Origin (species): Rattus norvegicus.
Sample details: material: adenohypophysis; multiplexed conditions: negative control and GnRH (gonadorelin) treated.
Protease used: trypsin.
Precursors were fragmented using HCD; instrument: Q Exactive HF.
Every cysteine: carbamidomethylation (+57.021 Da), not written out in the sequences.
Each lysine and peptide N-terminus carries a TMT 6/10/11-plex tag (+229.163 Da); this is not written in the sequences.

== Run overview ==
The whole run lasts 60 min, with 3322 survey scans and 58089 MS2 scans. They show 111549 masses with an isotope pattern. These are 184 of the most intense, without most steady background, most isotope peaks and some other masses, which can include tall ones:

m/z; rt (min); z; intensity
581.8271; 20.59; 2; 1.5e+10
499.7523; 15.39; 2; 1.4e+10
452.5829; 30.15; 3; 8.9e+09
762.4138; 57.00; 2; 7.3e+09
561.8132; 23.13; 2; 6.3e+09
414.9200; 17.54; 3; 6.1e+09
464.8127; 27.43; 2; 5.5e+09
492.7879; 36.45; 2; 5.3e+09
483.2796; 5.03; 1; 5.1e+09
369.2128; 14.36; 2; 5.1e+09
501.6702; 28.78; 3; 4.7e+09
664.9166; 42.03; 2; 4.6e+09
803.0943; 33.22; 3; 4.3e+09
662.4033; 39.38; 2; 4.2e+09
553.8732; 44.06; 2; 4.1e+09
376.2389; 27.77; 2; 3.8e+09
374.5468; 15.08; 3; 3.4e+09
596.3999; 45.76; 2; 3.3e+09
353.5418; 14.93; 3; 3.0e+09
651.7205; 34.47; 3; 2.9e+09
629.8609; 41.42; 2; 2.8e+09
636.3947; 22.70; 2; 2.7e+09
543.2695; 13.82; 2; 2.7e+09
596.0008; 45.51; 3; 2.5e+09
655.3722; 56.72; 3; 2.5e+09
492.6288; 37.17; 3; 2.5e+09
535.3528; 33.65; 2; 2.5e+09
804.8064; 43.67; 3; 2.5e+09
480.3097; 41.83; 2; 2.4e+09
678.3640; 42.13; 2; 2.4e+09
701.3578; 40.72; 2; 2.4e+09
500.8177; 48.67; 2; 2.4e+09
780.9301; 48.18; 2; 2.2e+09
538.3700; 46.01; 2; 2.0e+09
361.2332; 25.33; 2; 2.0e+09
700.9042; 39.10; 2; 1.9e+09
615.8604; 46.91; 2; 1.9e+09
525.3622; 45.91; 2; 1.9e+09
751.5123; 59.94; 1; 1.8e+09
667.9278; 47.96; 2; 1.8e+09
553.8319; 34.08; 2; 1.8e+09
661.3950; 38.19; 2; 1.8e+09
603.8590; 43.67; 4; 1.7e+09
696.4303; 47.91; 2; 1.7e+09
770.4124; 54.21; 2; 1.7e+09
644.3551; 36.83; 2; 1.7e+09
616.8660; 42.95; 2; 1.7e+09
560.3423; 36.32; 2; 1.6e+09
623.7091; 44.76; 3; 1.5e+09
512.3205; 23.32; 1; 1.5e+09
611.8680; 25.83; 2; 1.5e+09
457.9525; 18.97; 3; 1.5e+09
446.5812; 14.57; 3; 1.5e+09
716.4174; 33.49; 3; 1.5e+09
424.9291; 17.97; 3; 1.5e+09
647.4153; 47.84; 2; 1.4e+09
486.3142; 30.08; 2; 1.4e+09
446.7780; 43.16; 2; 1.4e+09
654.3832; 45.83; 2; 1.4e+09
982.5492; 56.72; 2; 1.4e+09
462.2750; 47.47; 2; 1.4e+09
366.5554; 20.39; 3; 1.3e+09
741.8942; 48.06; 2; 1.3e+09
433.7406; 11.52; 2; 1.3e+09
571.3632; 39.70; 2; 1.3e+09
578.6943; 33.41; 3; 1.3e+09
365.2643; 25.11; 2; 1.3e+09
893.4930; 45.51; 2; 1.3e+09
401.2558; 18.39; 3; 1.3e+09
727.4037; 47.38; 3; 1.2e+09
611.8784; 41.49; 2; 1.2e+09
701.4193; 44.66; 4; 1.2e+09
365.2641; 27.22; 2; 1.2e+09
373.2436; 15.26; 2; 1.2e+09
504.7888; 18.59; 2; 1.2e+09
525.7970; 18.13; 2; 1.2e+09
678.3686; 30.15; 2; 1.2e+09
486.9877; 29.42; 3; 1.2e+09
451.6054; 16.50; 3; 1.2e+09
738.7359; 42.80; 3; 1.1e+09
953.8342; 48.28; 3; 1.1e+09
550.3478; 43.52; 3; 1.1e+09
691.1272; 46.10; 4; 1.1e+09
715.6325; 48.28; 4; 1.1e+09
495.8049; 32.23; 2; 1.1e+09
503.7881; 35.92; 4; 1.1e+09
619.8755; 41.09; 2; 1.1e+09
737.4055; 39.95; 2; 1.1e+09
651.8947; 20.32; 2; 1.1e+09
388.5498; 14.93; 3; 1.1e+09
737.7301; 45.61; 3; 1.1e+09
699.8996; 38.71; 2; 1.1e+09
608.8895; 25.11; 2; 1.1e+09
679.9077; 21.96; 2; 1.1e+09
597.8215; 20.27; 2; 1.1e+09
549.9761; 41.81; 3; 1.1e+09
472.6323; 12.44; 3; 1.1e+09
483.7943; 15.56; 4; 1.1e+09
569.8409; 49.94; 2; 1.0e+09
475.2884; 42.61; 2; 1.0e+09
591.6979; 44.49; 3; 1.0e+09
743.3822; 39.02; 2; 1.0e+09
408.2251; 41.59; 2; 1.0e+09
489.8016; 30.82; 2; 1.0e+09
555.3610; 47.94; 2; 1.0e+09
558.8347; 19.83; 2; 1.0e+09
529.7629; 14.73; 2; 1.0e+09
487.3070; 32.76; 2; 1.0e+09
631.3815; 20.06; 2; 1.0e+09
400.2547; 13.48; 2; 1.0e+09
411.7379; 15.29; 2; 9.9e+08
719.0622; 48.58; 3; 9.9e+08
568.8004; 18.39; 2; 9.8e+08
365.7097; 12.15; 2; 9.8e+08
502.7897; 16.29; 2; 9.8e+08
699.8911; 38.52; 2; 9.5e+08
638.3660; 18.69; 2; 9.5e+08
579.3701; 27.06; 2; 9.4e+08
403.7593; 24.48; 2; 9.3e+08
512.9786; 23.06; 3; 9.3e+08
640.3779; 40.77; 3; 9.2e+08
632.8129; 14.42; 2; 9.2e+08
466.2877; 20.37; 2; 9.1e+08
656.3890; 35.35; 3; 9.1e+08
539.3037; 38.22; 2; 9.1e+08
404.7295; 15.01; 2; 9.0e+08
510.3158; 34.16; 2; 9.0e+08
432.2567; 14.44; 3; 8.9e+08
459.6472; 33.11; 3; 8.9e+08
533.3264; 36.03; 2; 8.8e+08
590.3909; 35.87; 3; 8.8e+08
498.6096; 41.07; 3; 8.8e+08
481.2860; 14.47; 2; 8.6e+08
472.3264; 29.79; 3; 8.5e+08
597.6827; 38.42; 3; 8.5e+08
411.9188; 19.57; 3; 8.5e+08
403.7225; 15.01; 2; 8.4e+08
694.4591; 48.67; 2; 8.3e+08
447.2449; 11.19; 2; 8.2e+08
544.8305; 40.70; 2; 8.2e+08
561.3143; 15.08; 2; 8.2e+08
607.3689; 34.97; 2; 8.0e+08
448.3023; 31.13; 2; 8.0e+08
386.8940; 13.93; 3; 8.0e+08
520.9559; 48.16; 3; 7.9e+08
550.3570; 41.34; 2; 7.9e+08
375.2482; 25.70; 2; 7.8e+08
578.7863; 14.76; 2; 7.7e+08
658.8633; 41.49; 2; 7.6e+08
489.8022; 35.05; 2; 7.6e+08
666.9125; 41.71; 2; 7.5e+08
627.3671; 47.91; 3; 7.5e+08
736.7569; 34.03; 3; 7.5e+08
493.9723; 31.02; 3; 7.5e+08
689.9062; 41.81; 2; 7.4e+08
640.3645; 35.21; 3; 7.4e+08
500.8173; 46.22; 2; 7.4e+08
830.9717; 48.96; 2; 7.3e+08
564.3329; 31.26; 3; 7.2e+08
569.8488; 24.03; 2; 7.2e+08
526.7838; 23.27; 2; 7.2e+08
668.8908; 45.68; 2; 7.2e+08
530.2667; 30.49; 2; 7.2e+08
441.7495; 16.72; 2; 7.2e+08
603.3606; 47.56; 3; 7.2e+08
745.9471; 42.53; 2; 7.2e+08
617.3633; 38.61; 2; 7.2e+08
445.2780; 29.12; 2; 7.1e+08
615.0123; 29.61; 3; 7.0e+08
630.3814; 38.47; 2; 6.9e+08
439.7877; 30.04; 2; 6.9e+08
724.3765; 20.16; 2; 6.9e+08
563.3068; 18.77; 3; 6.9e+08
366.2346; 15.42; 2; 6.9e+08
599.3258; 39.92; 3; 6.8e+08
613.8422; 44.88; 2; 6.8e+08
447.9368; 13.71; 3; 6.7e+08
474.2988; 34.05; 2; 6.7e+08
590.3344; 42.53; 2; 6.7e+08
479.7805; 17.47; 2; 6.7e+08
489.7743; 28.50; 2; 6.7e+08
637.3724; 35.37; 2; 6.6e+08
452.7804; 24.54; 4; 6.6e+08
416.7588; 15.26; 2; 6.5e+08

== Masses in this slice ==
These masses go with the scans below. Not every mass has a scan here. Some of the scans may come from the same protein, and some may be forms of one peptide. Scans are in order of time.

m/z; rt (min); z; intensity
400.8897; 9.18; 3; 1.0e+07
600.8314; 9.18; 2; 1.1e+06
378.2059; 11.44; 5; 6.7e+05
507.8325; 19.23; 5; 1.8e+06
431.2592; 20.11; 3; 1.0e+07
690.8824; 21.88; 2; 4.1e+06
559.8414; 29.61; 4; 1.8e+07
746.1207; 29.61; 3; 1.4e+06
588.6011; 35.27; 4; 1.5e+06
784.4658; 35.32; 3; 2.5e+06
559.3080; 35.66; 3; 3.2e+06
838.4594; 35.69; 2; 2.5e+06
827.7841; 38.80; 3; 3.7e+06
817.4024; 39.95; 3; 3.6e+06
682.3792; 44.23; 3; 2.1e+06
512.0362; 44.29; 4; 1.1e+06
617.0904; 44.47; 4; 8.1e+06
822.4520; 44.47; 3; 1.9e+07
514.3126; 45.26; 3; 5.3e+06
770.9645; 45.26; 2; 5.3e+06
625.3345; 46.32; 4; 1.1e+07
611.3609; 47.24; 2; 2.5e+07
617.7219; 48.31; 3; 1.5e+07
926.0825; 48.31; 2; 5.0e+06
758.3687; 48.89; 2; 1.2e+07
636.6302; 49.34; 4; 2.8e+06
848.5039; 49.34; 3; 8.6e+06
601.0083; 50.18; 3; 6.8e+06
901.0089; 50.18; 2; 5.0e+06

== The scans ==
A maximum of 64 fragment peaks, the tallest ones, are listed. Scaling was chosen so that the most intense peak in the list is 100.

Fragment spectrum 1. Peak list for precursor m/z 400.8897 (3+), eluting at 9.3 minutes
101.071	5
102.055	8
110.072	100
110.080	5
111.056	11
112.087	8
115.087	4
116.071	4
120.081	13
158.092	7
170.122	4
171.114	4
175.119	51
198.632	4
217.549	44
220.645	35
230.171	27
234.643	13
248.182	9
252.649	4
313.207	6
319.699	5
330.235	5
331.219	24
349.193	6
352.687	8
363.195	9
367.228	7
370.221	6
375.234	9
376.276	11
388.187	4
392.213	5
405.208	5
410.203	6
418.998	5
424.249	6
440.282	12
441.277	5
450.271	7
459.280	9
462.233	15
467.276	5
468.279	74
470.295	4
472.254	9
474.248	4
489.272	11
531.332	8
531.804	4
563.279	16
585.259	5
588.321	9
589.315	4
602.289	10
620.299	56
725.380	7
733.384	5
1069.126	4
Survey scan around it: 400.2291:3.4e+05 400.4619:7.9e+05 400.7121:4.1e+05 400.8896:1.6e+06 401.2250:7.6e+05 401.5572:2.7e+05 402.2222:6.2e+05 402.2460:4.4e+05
Assigned peaks:
  175.12 y1
  405.21 y3
  462.23 y4
  563.28 y5
  620.30 y6
  733.38 y7
  331.22 b1
  468.28 b2
  234.64 b2++
  319.70 b4++
  370.22 b5++
  158.09 y1-NH3
  388.19 y3-NH3
  602.29 y6-H2O
  450.27 b2-H2O
  440.28 a2
  171.11 int LG
  102.06 immonium E
  110.07 immonium H
  112.09 immonium R-NH3
  230.17 whole tag
Suggested sequence: THLGTGTER
Assignment confidence: 99%
From: Focal adhesion kinase 1 (Ptk2, O35346)

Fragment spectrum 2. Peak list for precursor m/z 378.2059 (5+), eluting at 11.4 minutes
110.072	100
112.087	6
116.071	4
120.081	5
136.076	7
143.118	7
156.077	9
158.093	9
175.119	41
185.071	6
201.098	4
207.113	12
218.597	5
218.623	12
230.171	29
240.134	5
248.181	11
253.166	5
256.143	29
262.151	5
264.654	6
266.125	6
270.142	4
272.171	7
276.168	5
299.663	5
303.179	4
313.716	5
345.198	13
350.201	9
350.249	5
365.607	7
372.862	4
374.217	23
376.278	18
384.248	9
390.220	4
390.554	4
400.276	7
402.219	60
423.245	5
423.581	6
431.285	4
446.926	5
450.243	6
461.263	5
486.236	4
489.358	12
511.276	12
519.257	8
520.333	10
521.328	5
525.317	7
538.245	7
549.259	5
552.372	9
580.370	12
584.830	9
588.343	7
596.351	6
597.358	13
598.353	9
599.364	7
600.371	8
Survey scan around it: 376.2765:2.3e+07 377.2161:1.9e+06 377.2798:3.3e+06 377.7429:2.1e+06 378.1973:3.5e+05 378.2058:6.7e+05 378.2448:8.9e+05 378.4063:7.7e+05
Assigned peaks:
  175.12 y1
  303.18 y2
  374.22 y3
  511.28 y4
  256.14 y4++
  450.24 y8++
  584.83 y10++
  390.22 y10+++
  423.25 y11+++
  446.93 y12+++
  345.20 b1
  402.22 b2
  549.26 b3
  158.09 y1-NH3
  110.07 immonium H
  112.09 immonium R-NH3
  230.17 whole tag
  390.55 y10+++ 13C
  423.58 y11+++ 13C
Suggested sequence: N(+0.98)GM(+15.99)AVIRPPGHHAQR
Assignment confidence: 90%
Lower-ranked matches: N(+0.98)GMAVIRPP(+15.99)GHHAQR (prob. 5%)
From: Protein deacetylase HDAC6 (Hdac6, A0A8I6GM68)

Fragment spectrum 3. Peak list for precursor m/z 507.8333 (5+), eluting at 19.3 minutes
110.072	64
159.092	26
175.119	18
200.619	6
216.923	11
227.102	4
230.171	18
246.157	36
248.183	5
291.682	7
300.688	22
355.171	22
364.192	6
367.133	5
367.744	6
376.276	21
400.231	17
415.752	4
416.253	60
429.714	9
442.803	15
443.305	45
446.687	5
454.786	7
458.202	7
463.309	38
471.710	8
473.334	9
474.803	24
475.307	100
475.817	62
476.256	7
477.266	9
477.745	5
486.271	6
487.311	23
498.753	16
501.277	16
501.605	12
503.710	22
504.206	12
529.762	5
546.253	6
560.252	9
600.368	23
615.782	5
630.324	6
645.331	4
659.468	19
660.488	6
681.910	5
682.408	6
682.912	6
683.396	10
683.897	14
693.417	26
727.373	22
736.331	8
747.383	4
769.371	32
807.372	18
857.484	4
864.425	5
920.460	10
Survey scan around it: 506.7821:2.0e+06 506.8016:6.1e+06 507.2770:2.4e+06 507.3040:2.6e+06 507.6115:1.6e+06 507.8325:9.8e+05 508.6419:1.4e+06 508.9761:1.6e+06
Assigned peaks:
  175.12 y1
  400.23 y3
  200.62 y3++
  501.28 y4
  630.32 y5
  727.37 y6
  364.19 y6++
  864.43 y7
  615.78 y10++
  446.69 b5++
  503.71 b6++
  560.25 b7++
  367.13 int DNH
  110.07 immonium H
  159.09 immonium W
  230.17 whole tag
Suggested sequence: M(+15.99)MSHCNLWDNHHPETPQR
Assignment confidence: 65%
Lower-ranked matches: MM(+15.99)SHCNLWDNHHPETPQR (prob. 35%)
From: Protein deacetylase HDAC6 (Hdac6, A0A8I6GM68)

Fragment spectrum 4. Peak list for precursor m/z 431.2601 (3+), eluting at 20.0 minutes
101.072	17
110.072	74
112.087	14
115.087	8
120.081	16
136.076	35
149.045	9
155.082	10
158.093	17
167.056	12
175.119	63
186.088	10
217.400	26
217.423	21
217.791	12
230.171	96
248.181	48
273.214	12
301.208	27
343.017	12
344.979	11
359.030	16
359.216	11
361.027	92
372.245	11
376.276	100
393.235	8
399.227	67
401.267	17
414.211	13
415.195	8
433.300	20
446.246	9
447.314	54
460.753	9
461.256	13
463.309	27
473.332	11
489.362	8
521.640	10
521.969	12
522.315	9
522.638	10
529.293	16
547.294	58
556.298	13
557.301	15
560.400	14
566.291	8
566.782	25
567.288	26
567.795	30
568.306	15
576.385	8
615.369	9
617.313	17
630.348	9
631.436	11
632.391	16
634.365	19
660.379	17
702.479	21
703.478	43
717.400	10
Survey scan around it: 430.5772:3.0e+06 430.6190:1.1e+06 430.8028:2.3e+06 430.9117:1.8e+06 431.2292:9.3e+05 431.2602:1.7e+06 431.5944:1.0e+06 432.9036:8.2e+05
Assigned peaks:
  376.28 y1
  447.31 y2
  632.39 y4
  359.22 b1
  446.25 b2
  547.29 b3
  660.38 b4
  717.40 b5
  615.37 y4-NH3
  101.07 immonium Q
  230.17 whole tag
Suggested sequence: ESTLGQAK
Assignment confidence: 99%
From: Protein deacetylase HDAC6 (Hdac6, A0A8I6GM68)

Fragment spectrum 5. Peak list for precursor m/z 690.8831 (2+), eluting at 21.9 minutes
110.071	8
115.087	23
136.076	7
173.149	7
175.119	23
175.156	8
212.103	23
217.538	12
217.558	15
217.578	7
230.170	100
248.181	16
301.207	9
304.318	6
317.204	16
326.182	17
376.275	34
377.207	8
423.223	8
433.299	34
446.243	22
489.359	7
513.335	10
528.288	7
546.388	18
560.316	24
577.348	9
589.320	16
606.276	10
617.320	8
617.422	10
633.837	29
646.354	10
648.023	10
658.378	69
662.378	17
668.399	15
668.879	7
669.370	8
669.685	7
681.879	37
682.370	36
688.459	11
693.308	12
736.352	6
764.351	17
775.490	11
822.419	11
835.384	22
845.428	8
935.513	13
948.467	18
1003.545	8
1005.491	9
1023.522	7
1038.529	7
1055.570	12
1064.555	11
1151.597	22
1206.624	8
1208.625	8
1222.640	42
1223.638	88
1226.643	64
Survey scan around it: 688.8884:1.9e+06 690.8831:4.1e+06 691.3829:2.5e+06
Assigned peaks:
  376.28 y1
  433.30 y2
  546.39 y3
  617.42 y4
  688.46 y5
  775.49 y6
  935.51 y7
  1064.56 y8
  317.20 b1
  446.24 b2
  606.28 b3
  693.31 b4
  764.35 b5
  835.38 b6
  948.47 b7
  1005.49 b8
  736.35 a5
  681.88 prec-H2O++
  682.37 prec-NH3++
  230.17 whole tag
Suggested sequence: SECSAALGK
Assignment confidence: 99%
From: Chromodomain-helicase-DNA-binding protein 5 (Chd5, D3ZD32)

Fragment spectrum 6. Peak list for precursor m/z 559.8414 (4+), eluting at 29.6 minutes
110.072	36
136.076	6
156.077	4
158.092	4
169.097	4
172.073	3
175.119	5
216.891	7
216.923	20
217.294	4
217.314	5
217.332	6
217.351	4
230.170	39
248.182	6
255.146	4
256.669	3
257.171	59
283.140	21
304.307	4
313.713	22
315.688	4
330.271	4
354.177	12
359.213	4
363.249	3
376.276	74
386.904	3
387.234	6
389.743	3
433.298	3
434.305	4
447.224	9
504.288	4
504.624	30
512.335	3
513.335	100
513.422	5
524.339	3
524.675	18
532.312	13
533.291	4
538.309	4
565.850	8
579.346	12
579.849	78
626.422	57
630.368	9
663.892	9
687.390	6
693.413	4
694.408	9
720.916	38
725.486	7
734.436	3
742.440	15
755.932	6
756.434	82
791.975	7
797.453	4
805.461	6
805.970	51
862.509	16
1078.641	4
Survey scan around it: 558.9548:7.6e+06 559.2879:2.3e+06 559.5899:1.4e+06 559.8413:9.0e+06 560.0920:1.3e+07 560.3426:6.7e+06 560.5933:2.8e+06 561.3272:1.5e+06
Assigned peaks:
  376.28 y1
  513.34 y2
  257.17 y2++
  626.42 y3
  313.71 y3++
  725.49 y4
  363.25 y4++
  359.21 b1
  630.37 b4
  687.39 b5
  579.85 b7++
  663.89 b9++
  720.92 b10++
  756.43 b11++
  805.97 b12++
  862.51 b13++
  797.45 b12-NH3++
  169.10 int PA
  172.07 int GN
  283.14 int PAN
  354.18 int PANA
  110.07 immonium H
  230.17 whole tag
Suggested sequence: ESLAGNKPANAVLHK
Assignment confidence: 99%
From: Chromodomain-helicase-DNA-binding protein 5 (Chd5, D3ZD32)

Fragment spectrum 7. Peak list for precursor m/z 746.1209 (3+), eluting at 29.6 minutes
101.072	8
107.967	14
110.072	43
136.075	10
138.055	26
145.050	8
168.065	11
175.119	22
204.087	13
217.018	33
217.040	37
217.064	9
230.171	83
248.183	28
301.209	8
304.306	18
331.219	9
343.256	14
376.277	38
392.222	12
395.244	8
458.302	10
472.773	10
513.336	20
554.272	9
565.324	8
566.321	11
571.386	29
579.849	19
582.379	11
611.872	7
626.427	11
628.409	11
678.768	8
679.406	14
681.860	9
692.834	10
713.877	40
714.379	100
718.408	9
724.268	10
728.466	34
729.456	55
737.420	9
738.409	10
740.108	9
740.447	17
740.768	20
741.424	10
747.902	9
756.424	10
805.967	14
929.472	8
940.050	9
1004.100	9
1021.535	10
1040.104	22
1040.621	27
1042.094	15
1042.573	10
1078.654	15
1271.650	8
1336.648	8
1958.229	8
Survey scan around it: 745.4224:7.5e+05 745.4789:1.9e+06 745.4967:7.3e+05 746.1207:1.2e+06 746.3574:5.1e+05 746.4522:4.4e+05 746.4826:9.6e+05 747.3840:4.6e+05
Same neutral mass as scan 6, at another charge and at about the same time. Shared peaks include scan 6's b7++, b12++, y1, y2 and y3.
Assigned peaks:
  376.28 y1
  513.34 y2
  626.43 y3
  1078.65 y8
  579.85 b7++
  805.97 b12++
  331.22 a1
  740.11 prec-H2O+++
  740.45 prec-NH3+++
  110.07 immonium H
  230.17 whole tag
Suggested sequence: ESLAGNKPANAVLHK
Assignment confidence: 90%
From: Chromodomain-helicase-DNA-binding protein 5 (Chd5, D3ZD32)

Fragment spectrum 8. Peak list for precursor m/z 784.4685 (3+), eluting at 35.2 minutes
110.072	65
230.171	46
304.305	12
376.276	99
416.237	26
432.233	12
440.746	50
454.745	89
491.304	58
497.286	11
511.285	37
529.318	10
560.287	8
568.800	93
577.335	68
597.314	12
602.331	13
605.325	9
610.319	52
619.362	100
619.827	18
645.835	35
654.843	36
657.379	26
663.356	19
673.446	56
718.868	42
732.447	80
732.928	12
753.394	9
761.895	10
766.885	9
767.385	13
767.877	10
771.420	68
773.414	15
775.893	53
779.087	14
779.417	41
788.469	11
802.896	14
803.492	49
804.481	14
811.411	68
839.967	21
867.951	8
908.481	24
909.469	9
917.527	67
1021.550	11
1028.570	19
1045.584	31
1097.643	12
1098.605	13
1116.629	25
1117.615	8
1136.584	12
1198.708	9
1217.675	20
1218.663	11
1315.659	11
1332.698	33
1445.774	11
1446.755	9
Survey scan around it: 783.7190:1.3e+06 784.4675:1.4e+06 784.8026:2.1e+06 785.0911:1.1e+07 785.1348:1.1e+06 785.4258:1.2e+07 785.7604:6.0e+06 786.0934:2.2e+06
Assigned peaks:
  376.28 y1
  673.45 y4
  788.47 y5
  657.38 y10++
  577.34 b6++
  732.93 b9++
  839.97 b11++
  230.17 whole tag
Suggested sequence: QEKPPDTPIVDPTVK
Assignment confidence: 90%
From: Chromodomain-helicase-DNA-binding protein 5 (Chd5, D3ZD32)
Looks chimeric with: ADLQNHLDTAQNALQDK, 3+, precursor 785.09. Ions: b2 416.24, y2 491.30, b3 529.32, y3 619.36, y4 732.45, b5 771.42, b6 908.48, y6 917.53, y7 1045.58, b8 1136.58, y9 1217.68, y10 1332.70, y11 1445.77

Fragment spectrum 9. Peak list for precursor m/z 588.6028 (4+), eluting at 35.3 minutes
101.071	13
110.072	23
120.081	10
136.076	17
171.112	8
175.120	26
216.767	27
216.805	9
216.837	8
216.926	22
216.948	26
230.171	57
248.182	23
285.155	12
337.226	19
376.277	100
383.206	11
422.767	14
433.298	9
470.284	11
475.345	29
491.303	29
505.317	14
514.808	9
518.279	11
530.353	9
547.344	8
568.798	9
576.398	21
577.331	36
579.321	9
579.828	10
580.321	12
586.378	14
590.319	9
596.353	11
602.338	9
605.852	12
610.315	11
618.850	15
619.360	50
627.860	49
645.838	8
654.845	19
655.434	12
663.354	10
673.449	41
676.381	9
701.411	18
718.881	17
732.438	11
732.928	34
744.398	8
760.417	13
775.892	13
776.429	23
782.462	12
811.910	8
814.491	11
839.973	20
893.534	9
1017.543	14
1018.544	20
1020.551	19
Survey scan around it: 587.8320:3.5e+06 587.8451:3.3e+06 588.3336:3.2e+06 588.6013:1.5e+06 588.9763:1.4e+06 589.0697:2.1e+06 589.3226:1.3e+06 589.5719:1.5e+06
The same neutral mass as scan 8, at another charge and at about the same time. Shared peaks include scan 8's b6++, b9++, b11++, y1 and y4.
Assigned peaks:
  376.28 y1
  475.35 y2
  576.40 y3
  673.45 y4
  337.23 y4++
  422.77 b3++
  577.33 b6++
  627.86 b7++
  676.38 b8++
  732.93 b9++
  782.46 b10++
  839.97 b11++
  655.43 y4-H2O
  618.85 b7-H2O++
  101.07 immonium Q
  230.17 whole tag
Suggested sequence: QEKPPDTPIVDPTVK
Assignment confidence: 99%
From: Chromodomain-helicase-DNA-binding protein 5 (Chd5, D3ZD32)

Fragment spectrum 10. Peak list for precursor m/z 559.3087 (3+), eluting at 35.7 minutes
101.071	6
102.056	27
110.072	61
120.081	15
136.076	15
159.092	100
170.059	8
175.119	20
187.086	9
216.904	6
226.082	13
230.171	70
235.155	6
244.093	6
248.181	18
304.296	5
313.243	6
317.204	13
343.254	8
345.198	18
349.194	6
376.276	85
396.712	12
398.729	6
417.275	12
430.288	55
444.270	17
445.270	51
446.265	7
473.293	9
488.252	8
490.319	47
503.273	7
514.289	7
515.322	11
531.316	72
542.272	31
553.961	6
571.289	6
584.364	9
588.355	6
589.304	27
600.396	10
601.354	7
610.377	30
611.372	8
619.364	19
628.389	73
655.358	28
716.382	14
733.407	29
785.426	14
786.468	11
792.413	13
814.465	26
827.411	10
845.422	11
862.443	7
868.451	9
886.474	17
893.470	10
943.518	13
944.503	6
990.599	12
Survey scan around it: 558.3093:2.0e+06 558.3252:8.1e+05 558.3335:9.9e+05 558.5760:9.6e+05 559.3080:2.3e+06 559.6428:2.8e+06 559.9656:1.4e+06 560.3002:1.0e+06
Assigned peaks:
  376.28 y1
  490.32 y2
  619.36 y3
  733.41 y4
  862.44 y5
  317.20 b1
  430.29 b2
  628.39 b4
  814.47 b5
  943.52 b6
  473.29 y2-NH3
  601.35 y3-H2O
  716.38 y4-NH3
  845.42 y5-NH3
  610.38 b4-H2O
  600.40 a4
  226.08 int EN-H2O
  244.09 int EN
  102.06 immonium E
  159.09 immonium W
  230.17 whole tag
Suggested sequence: SLPTWENENK
Assignment confidence: 99%
From: Cellular retinoic acid-binding protein 1 (Crabp1, P62966)

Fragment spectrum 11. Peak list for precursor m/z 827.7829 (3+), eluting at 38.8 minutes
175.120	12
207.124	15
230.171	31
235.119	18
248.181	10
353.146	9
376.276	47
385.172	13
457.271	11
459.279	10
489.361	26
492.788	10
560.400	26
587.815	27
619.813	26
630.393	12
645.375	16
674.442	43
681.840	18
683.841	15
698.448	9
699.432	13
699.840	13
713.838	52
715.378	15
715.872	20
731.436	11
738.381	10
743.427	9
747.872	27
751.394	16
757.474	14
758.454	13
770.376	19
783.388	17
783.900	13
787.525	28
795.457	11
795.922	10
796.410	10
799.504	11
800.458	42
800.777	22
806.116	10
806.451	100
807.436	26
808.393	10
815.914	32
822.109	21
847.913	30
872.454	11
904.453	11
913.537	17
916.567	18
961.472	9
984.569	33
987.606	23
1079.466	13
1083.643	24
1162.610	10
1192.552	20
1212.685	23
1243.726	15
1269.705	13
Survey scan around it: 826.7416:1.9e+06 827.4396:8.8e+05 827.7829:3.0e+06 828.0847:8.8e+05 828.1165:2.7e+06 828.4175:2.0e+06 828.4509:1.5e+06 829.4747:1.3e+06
Assigned peaks:
  376.28 y1
  489.36 y2
  560.40 y3
  674.44 y4
  787.53 y5
  916.57 y6
  987.61 y7
  1243.73 y10
  619.81 b6++
  683.84 b8++
  747.87 b9++
  783.39 b10++
  847.91 b11++
  904.45 b12++
  961.47 b13++
  799.50 b3-CH4SO
  806.45 prec-CH4SO+++
  822.11 prec-NH3+++
  230.17 whole tag
Suggested sequence: M(+15.99)KEEMDGAQAELNALK
Assignment confidence: 70%
Lower-ranked matches: MKEEM(+15.99)DGAQAELNALK (prob. 25%)
From: Tumor susceptibility gene 101 protein (Tsg101, Q6IRE4)

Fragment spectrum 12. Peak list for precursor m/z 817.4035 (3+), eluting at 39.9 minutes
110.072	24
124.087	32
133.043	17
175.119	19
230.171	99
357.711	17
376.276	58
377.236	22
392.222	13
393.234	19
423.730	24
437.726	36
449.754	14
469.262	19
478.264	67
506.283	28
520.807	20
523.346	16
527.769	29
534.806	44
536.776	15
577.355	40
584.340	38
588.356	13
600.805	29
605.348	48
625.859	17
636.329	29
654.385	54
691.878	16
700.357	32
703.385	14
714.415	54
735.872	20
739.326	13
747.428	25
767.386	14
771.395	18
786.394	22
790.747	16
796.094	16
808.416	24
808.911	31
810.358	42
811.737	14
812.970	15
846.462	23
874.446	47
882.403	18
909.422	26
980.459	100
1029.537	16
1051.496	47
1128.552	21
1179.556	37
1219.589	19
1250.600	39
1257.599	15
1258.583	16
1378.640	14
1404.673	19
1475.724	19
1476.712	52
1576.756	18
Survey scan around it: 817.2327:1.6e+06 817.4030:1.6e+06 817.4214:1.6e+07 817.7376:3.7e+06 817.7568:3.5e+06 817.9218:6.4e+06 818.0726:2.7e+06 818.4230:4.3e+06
Assigned peaks:
  175.12 y1
  739.33 y5
  810.36 y6
  909.42 y7
  980.46 y8
  1051.50 y9
  1179.56 y10
  1250.60 y11
  1378.64 y12
  1576.76 y14
  577.36 b3
  714.42 b4
  357.71 b4++
  874.45 b5
  437.73 b5++
  536.78 b7++
  600.81 b8++
  636.33 b9++
  700.36 b10++
  735.87 b11++
  771.40 b12++
  527.77 b7-H2O++
  811.74 prec-NH3+++
  110.07 immonium H
  133.04 immonium C(cam)
  230.17 whole tag
Suggested sequence: SIFHCPTQAQAAVAQCFER
Assignment confidence: 99%
From: Kynurenine--oxoglutarate transaminase 1 (Kyat1, Q08415)

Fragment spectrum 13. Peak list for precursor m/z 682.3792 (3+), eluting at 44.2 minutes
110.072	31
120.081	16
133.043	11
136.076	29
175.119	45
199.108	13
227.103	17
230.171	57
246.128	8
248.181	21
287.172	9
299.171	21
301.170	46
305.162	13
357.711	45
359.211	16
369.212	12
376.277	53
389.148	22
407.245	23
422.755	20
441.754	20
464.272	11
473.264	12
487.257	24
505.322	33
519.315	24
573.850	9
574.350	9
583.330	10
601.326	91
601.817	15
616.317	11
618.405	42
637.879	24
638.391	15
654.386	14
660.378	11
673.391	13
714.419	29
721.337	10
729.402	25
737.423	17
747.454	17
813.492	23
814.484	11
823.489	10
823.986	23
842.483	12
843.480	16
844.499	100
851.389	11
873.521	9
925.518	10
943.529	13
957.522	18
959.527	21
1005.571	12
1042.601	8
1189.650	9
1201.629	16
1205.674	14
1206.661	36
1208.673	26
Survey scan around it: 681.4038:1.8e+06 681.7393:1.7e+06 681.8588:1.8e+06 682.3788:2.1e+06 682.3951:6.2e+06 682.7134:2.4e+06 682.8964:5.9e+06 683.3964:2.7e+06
Assigned peaks:
  376.28 y1
  505.32 y2
  618.41 y3
  747.45 y4
  844.50 y5
  422.76 y5++
  959.53 y6
  464.27 b2
  601.33 b3
  301.17 b3++
  714.42 b4
  357.71 b4++
  813.49 b5
  407.25 b5++
  487.26 b6++
  1201.63 b8
  583.33 b3-H2O
  199.11 int PE-CO
  227.10 int PE
  389.15 int CLD
  110.07 immonium H
  133.04 immonium C(cam)
  136.08 immonium Y
  230.17 whole tag
Suggested sequence: AYHLVCLDPELEK
Assignment confidence: 99%
From: Chromodomain-helicase-DNA-binding protein 5 (Chd5, D3ZD32)
Looks chimeric with: EEQIITVFR, 2+, precursor 682.39. Ions: y1 175.12, b3 616.32, b4 729.40, b5 842.48, b6 943.53, y8 1005.57, b7 1042.60

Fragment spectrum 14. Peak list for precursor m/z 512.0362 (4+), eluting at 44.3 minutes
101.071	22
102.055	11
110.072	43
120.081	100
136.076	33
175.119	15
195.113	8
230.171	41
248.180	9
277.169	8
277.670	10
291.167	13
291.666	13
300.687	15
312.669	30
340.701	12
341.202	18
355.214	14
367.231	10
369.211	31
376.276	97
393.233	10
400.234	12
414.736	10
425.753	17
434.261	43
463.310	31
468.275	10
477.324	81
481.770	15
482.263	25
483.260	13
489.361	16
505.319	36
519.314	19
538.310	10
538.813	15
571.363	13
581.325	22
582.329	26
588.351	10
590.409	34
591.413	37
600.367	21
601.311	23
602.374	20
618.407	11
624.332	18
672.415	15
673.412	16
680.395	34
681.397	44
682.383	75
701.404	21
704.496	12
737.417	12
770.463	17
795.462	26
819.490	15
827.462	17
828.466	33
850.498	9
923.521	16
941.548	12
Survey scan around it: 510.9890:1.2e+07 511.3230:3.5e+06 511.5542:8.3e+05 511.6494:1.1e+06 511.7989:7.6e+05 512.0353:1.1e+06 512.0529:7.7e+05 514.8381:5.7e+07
The same neutral mass as scan 13, in a different charge state and at about the same time. Shared peaks include scan 13's y1, y2 and y3.
Assigned peaks:
  376.28 y1
  505.32 y2
  618.41 y3
  601.31 b8++
  827.46 y5-NH3
  795.46 b5-H2O
  102.06 immonium E
  110.07 immonium H
  136.08 immonium Y
  230.17 whole tag
Suggested sequence: AYHLVCLDPELEK
Assignment confidence: 90%
From: Chromodomain-helicase-DNA-binding protein 5 (Chd5, D3ZD32)

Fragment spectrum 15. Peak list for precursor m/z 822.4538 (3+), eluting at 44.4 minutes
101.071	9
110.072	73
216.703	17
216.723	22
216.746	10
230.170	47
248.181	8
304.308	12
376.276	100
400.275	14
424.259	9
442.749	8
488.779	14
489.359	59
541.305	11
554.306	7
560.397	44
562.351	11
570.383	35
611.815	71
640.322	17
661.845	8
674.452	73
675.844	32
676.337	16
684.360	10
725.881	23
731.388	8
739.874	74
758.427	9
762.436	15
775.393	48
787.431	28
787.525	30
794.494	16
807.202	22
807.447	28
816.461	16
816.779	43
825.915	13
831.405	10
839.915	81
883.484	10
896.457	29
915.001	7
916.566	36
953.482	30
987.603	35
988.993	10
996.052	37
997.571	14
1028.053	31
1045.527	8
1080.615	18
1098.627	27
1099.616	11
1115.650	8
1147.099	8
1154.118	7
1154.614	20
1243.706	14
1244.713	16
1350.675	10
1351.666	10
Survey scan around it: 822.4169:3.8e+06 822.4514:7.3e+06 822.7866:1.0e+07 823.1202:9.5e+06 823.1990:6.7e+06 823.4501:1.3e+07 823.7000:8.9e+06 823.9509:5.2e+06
Assigned peaks:
  376.28 y1
  489.36 y2
  560.40 y3
  787.53 y5
  916.57 y6
  987.60 y7
  1115.65 y8
  1243.71 y10
  424.26 b3++
  488.78 b4++
  554.31 b5++
  611.82 b6++
  640.32 b7++
  1350.68 b8
  675.84 b8++
  739.87 b9++
  775.39 b10++
  839.92 b11++
  896.46 b12++
  953.48 b13++
  988.99 b14++
  1045.53 b15++
  1098.63 y8-NH3
  831.41 b11-NH3++
  816.78 prec-NH3+++
  101.07 immonium Q
  230.17 whole tag
  1244.71 y10 13C
Suggested sequence: MKEEMDGAQAELNALK
Assignment confidence: 99%
From: Tumor susceptibility gene 101 protein (Tsg101, Q6IRE4)

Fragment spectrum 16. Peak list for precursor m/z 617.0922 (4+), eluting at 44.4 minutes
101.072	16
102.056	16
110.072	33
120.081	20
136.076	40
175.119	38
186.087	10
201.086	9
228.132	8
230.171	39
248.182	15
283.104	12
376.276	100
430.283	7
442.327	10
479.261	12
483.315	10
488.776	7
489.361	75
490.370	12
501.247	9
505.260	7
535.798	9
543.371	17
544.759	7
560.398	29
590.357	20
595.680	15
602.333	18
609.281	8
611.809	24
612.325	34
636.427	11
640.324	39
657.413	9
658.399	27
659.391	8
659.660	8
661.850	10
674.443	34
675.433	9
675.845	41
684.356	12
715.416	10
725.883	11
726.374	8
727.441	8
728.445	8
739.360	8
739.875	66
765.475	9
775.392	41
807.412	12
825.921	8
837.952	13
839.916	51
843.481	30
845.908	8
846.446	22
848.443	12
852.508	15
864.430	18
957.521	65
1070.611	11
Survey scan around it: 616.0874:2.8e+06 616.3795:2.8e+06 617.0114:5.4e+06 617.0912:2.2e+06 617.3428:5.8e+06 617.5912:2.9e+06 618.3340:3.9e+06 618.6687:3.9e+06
The same neutral mass as scan 15, in a different charge state and at about the same time. Shared peaks include that scan's b7++, b8++, b9++, b10++, b11++, y1, y2 and y3.
Assigned peaks:
  376.28 y1
  489.36 y2
  560.40 y3
  674.44 y4
  488.78 b4++
  611.81 b6++
  640.32 b7++
  675.85 b8++
  739.88 b9++
  775.39 b10++
  839.92 b11++
  543.37 y3-NH3
  657.41 y4-NH3
  186.09 int NA
  201.09 int AE
  101.07 immonium Q
  102.06 immonium E
  230.17 whole tag
Suggested sequence: MKEEMDGAQAELNALK
Assignment confidence: 99%
From: Tumor susceptibility gene 101 protein (Tsg101, Q6IRE4)

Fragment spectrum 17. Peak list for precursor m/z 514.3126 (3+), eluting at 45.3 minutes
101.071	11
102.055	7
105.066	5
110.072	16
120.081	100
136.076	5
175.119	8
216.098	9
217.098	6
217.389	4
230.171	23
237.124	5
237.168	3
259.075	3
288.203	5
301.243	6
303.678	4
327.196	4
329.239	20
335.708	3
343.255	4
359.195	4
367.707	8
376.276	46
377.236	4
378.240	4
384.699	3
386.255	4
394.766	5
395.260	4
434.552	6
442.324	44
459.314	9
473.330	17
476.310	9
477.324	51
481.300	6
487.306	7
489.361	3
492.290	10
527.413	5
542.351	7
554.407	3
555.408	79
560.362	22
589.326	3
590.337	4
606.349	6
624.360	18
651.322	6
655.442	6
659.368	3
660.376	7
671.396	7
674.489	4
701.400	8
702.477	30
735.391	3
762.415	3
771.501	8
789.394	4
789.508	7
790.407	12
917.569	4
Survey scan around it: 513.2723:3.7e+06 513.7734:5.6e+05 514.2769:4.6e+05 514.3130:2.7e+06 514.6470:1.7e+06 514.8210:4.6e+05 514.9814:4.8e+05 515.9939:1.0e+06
Assigned peaks:
  376.28 y1
  477.32 y2
  624.36 y3
  329.24 b1
  442.32 b2
  555.41 b3
  702.48 b4
  789.51 b5
  917.57 b6
  459.31 y2-H2O
  560.36 y3-CH4SO
  606.35 y3-H2O
  303.68 y3-H2O++
  735.39 y4-NH3
  367.71 y4-H2O++
  771.50 b5-H2O
  301.24 a1
  527.41 a3
  216.10 int SQ
  101.07 immonium Q
  120.08 immonium F
  230.17 whole tag
Suggested sequence: VLIFSQM(+15.99)TK
Assignment confidence: 99%
From: Chromodomain-helicase-DNA-binding protein 5 (Chd5, D3ZD32)

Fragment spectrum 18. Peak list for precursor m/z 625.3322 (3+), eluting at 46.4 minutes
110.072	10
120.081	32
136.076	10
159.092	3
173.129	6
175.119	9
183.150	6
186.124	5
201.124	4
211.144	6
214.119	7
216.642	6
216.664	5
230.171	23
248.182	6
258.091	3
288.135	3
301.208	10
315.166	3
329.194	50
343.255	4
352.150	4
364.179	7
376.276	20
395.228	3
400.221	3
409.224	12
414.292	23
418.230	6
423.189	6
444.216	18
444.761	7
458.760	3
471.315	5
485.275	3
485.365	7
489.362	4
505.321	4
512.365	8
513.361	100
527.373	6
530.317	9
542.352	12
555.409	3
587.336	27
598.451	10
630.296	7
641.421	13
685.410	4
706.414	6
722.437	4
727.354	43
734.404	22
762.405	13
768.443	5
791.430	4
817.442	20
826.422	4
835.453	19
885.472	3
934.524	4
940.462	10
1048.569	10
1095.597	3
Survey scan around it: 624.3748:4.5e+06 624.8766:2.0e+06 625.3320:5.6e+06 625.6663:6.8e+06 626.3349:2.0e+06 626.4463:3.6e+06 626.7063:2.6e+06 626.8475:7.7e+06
Assigned peaks:
  175.12 y1
  329.19 y3
  444.22 y4
  630.30 y5
  727.35 y6
  364.18 y6++
  826.42 y7
  940.46 y8
  301.21 b1
  530.32 b4
  587.34 b5
  734.40 b6
  835.45 b7
  934.52 b8
  1048.57 b9
  817.44 b7-H2O
  706.41 a6
  173.13 int TV-CO
  186.12 int VN-CO
  201.12 int TV
  214.12 int VN
  315.17 int TVN
  120.08 immonium F
  159.09 immonium W
  230.17 whole tag
Suggested sequence: AAGTGFTVNVPWN(+0.98)GPR
Assignment confidence: 99%
From: Protein deacetylase HDAC6 (Hdac6, A0A8I6GM68)

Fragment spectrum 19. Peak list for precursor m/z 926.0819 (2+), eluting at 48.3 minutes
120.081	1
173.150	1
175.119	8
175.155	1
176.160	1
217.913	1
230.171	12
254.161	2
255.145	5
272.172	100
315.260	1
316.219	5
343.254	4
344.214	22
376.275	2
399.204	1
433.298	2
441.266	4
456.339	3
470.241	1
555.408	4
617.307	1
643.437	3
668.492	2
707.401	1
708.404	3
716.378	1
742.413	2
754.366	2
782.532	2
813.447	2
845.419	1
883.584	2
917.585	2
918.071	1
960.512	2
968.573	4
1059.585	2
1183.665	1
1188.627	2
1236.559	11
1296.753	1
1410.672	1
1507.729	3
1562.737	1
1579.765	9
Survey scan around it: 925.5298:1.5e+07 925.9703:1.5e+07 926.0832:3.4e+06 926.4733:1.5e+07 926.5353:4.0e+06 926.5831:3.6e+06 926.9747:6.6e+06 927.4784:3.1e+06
Assigned peaks:
  376.28 y1
  433.30 y2
  643.44 y4
  968.57 y7
  1183.67 y9
  1296.75 y10
  343.25 b1
  456.34 b2
  555.41 b3
  668.49 b4
  782.53 b5
  883.58 b6
  315.26 a1
  230.17 whole tag
Suggested sequence: ILVLNTPNNPLGK
Assignment confidence: 90%
From: Kynurenine--oxoglutarate transaminase 1 (Kyat1, Q08415)
Looks chimeric with: NPPGFAFVEFEDPR, 2+, precursor 925.97. Ions: y1 175.12, y2 272.17, b2 441.27, b5 742.41, b6 813.45, b7 960.51, b8 1059.59, b9 1188.63, y12 1410.67, y13 1507.73, b12 1579.77

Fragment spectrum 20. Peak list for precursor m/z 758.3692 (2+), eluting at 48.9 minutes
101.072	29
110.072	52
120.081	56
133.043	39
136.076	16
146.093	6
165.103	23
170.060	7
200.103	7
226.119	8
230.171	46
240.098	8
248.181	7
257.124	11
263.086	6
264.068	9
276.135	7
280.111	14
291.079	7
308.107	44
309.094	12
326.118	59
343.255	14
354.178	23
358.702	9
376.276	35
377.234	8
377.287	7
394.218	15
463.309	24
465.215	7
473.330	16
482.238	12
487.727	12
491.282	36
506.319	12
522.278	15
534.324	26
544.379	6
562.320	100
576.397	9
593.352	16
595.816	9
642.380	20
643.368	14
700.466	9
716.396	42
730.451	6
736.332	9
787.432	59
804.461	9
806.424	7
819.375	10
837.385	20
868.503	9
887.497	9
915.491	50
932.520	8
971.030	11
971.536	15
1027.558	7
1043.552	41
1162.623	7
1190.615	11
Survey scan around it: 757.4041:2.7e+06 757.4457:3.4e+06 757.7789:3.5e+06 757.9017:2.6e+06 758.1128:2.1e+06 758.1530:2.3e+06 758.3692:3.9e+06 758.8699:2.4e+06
Assigned peaks:
  326.12 y2
  491.28 b2
  562.32 b3
  716.40 b5
  787.43 b6
  915.49 b7
  1043.55 b8
  1190.62 b9
  308.11 y2-H2O
  534.32 a3
  887.50 a7
  1162.62 a9
  226.12 int APG
  257.12 int GAQ
  354.18 int PGAQ
  482.24 int PGAQQ
  101.07 immonium Q
  120.08 immonium F
  133.04 immonium C(cam)
  230.17 whole tag
Suggested sequence: FNAPGAQQFCF
Assignment confidence: 99%
From: Chromodomain-helicase-DNA-binding protein 5 (Chd5, D3ZD32)

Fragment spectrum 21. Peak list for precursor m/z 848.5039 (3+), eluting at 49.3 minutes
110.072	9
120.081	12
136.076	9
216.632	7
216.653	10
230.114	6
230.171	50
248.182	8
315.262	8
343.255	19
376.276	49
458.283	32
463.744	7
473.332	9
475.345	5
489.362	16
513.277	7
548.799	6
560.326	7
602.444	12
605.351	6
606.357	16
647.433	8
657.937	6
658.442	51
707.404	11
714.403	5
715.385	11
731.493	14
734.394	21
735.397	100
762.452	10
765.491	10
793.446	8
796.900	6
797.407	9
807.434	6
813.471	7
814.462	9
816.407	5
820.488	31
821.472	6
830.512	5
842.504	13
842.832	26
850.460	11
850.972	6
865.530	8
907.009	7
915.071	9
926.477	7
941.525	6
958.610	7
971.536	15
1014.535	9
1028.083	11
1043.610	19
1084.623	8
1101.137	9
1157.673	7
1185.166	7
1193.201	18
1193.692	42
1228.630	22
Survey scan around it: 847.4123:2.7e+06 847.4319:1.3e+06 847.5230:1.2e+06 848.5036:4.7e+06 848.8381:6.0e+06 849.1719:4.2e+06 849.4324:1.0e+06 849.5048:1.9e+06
Assigned peaks:
  376.28 y1
  489.36 y2
  602.44 y3
  731.49 y4
  958.61 y6
  658.44 y7++
  765.49 y9++
  865.53 y11++
  915.07 y12++
  1043.61 y14++
  1101.14 y15++
  343.26 b1
  458.28 b2
  715.39 b4
  814.46 b5
  1014.54 b7
  1228.63 b9
  793.45 b10++
  850.46 b11++
  907.01 b12++
  971.54 b13++
  1028.08 b14++
  1084.62 b15++
  315.26 a1
  842.50 prec-H2O+++
  842.83 prec-NH3+++
  230.17 whole tag
Suggested sequence: LDQEVAEVDKNIELLK
Assignment confidence: 99%
From: Tumor susceptibility gene 101 protein (Tsg101, Q6IRE4)

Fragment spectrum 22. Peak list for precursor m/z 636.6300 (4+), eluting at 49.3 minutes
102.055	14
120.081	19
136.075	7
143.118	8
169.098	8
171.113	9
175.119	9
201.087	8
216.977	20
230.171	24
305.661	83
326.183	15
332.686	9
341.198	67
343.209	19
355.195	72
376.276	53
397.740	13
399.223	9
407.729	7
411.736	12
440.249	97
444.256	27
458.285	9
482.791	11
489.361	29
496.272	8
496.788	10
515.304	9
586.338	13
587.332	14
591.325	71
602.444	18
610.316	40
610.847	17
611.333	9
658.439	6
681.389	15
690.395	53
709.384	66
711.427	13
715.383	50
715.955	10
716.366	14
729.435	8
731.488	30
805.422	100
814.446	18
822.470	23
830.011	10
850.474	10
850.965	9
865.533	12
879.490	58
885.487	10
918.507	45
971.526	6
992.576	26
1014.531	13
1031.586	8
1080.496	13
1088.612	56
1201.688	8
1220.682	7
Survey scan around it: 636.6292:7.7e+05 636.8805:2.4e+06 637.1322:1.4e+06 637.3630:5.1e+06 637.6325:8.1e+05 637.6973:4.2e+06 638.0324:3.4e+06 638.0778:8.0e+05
The same neutral mass as scan 21, at another charge and at about the same time. Recurring here: that scan's b11++, b13++, y1, y2, y3, y4, y7++ and y11++.
Assigned peaks:
  376.28 y1
  489.36 y2
  602.44 y3
  731.49 y4
  658.44 y7++
  715.96 y8++
  830.01 y10++
  865.53 y11++
  458.29 b2
  586.34 b3
  715.38 b4
  814.45 b5
  885.49 b6
  1014.53 b7
  850.47 b11++
  971.53 b13++
  102.06 immonium E
  230.17 whole tag
Suggested sequence: LDQEVAEVDKNIELLK
Assignment confidence: 99%
From: Tumor susceptibility gene 101 protein (Tsg101, Q6IRE4)

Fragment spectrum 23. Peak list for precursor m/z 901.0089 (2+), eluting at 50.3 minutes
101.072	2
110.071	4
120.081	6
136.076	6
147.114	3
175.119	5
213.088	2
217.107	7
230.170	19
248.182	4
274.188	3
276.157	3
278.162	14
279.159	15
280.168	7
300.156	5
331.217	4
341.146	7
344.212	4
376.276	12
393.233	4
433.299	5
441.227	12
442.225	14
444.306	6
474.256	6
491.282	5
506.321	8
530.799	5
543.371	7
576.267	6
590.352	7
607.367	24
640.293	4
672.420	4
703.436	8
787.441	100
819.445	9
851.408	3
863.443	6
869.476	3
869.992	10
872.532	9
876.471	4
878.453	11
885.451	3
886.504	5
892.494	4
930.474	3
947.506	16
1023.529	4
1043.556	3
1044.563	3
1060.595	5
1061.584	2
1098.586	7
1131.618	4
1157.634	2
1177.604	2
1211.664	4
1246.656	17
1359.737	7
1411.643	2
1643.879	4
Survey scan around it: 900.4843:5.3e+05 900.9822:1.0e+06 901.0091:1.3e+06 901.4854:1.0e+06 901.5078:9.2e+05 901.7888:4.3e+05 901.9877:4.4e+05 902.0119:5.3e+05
Assigned peaks:
  175.12 y1
  274.19 y2
  886.50 y7
  1098.59 y9
  1211.66 y10
  344.21 b1
  491.28 b2
  590.35 b3
  703.44 b4
  1044.56 b7
  1157.63 b8
  869.48 y7-NH3
  474.26 b2-NH3
  892.49 prec-NH3++
  101.07 immonium Q
  120.08 immonium F
  230.17 whole tag
Suggested sequence: NFVLPDEIIQEVR
Assignment confidence: 90%
From: RCG38412, isoform CRA_f (Mrgbp, A6KM93)

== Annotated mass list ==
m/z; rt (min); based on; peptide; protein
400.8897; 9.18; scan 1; THLGTGTER; Ptk2
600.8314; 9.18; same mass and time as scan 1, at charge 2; THLGTGTER; Ptk2
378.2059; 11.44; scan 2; N(+0.98)GM(+15.99)AVIRPPGHHAQR (site uncertain); Hdac6
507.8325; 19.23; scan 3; M(+15.99)MSHCNLWDNHHPETPQR (site uncertain); Hdac6
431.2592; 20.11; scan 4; ESTLGQAK; Hdac6
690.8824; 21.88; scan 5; SECSAALGK; Chd5
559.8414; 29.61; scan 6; ESLAGNKPANAVLHK; Chd5
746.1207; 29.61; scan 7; ESLAGNKPANAVLHK; Chd5
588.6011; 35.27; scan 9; QEKPPDTPIVDPTVK; Chd5
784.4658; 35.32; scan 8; QEKPPDTPIVDPTVK; Chd5
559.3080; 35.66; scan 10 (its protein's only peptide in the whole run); SLPTWENENK; Crabp1 (rests on one peptide)
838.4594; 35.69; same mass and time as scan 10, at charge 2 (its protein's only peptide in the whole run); SLPTWENENK; Crabp1 (rests on one peptide)
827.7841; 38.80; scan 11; M(+15.99)KEEMDGAQAELNALK (site uncertain); Tsg101
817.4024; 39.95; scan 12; SIFHCPTQAQAAVAQCFER; Kyat1
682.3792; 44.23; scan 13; AYHLVCLDPELEK; Chd5
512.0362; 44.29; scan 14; AYHLVCLDPELEK; Chd5
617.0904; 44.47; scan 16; MKEEMDGAQAELNALK; Tsg101
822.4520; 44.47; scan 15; MKEEMDGAQAELNALK; Tsg101
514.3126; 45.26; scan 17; VLIFSQM(+15.99)TK; Chd5
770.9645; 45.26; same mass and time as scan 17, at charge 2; VLIFSQM(+15.99)TK; Chd5
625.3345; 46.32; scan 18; AAGTGFTVNVPWN(+0.98)GPR; Hdac6
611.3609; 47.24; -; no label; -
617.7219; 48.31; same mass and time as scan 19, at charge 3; ILVLNTPNNPLGK; Kyat1
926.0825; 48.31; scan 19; ILVLNTPNNPLGK; Kyat1
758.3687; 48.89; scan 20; FNAPGAQQFCF; Chd5
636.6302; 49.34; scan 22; LDQEVAEVDKNIELLK; Tsg101
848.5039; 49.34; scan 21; LDQEVAEVDKNIELLK; Tsg101
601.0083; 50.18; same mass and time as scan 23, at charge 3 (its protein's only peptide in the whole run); NFVLPDEIIQEVR; Mrgbp (rests on one peptide)
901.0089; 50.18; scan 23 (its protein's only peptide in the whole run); NFVLPDEIIQEVR; Mrgbp (rests on one peptide)

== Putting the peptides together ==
- Scans 2, 3, 4 and 18: 4 peptides of Protein deacetylase HDAC6 (Hdac6, A0A8I6GM68). These scans cover residues 204-218, 519-536, 724-739 and 920-927 of its 1183 residues.
- Scans 5, 6, 7, 8, 9, 13, 14, 17 and 20: 6 peptides of Chromodomain-helicase-DNA-binding protein 5 (Chd5, D3ZD32). These scans cover residues 311-319, 362-374, 669-683, 1041-1049, 1084-1094 and 1839-1853 of its 1948 residues.
- Scans 11, 15, 16, 21 and 22: 2 peptides of Tumor susceptibility gene 101 protein (Tsg101, Q6IRE4). These scans cover residues 243-258 and 278-293 of its 391 residues.
- Scans 12 and 19: 2 peptides of Kynurenine--oxoglutarate transaminase 1 (Kyat1, Q08415). These scans cover residues 177-189 and 276-294 of its 423 residues.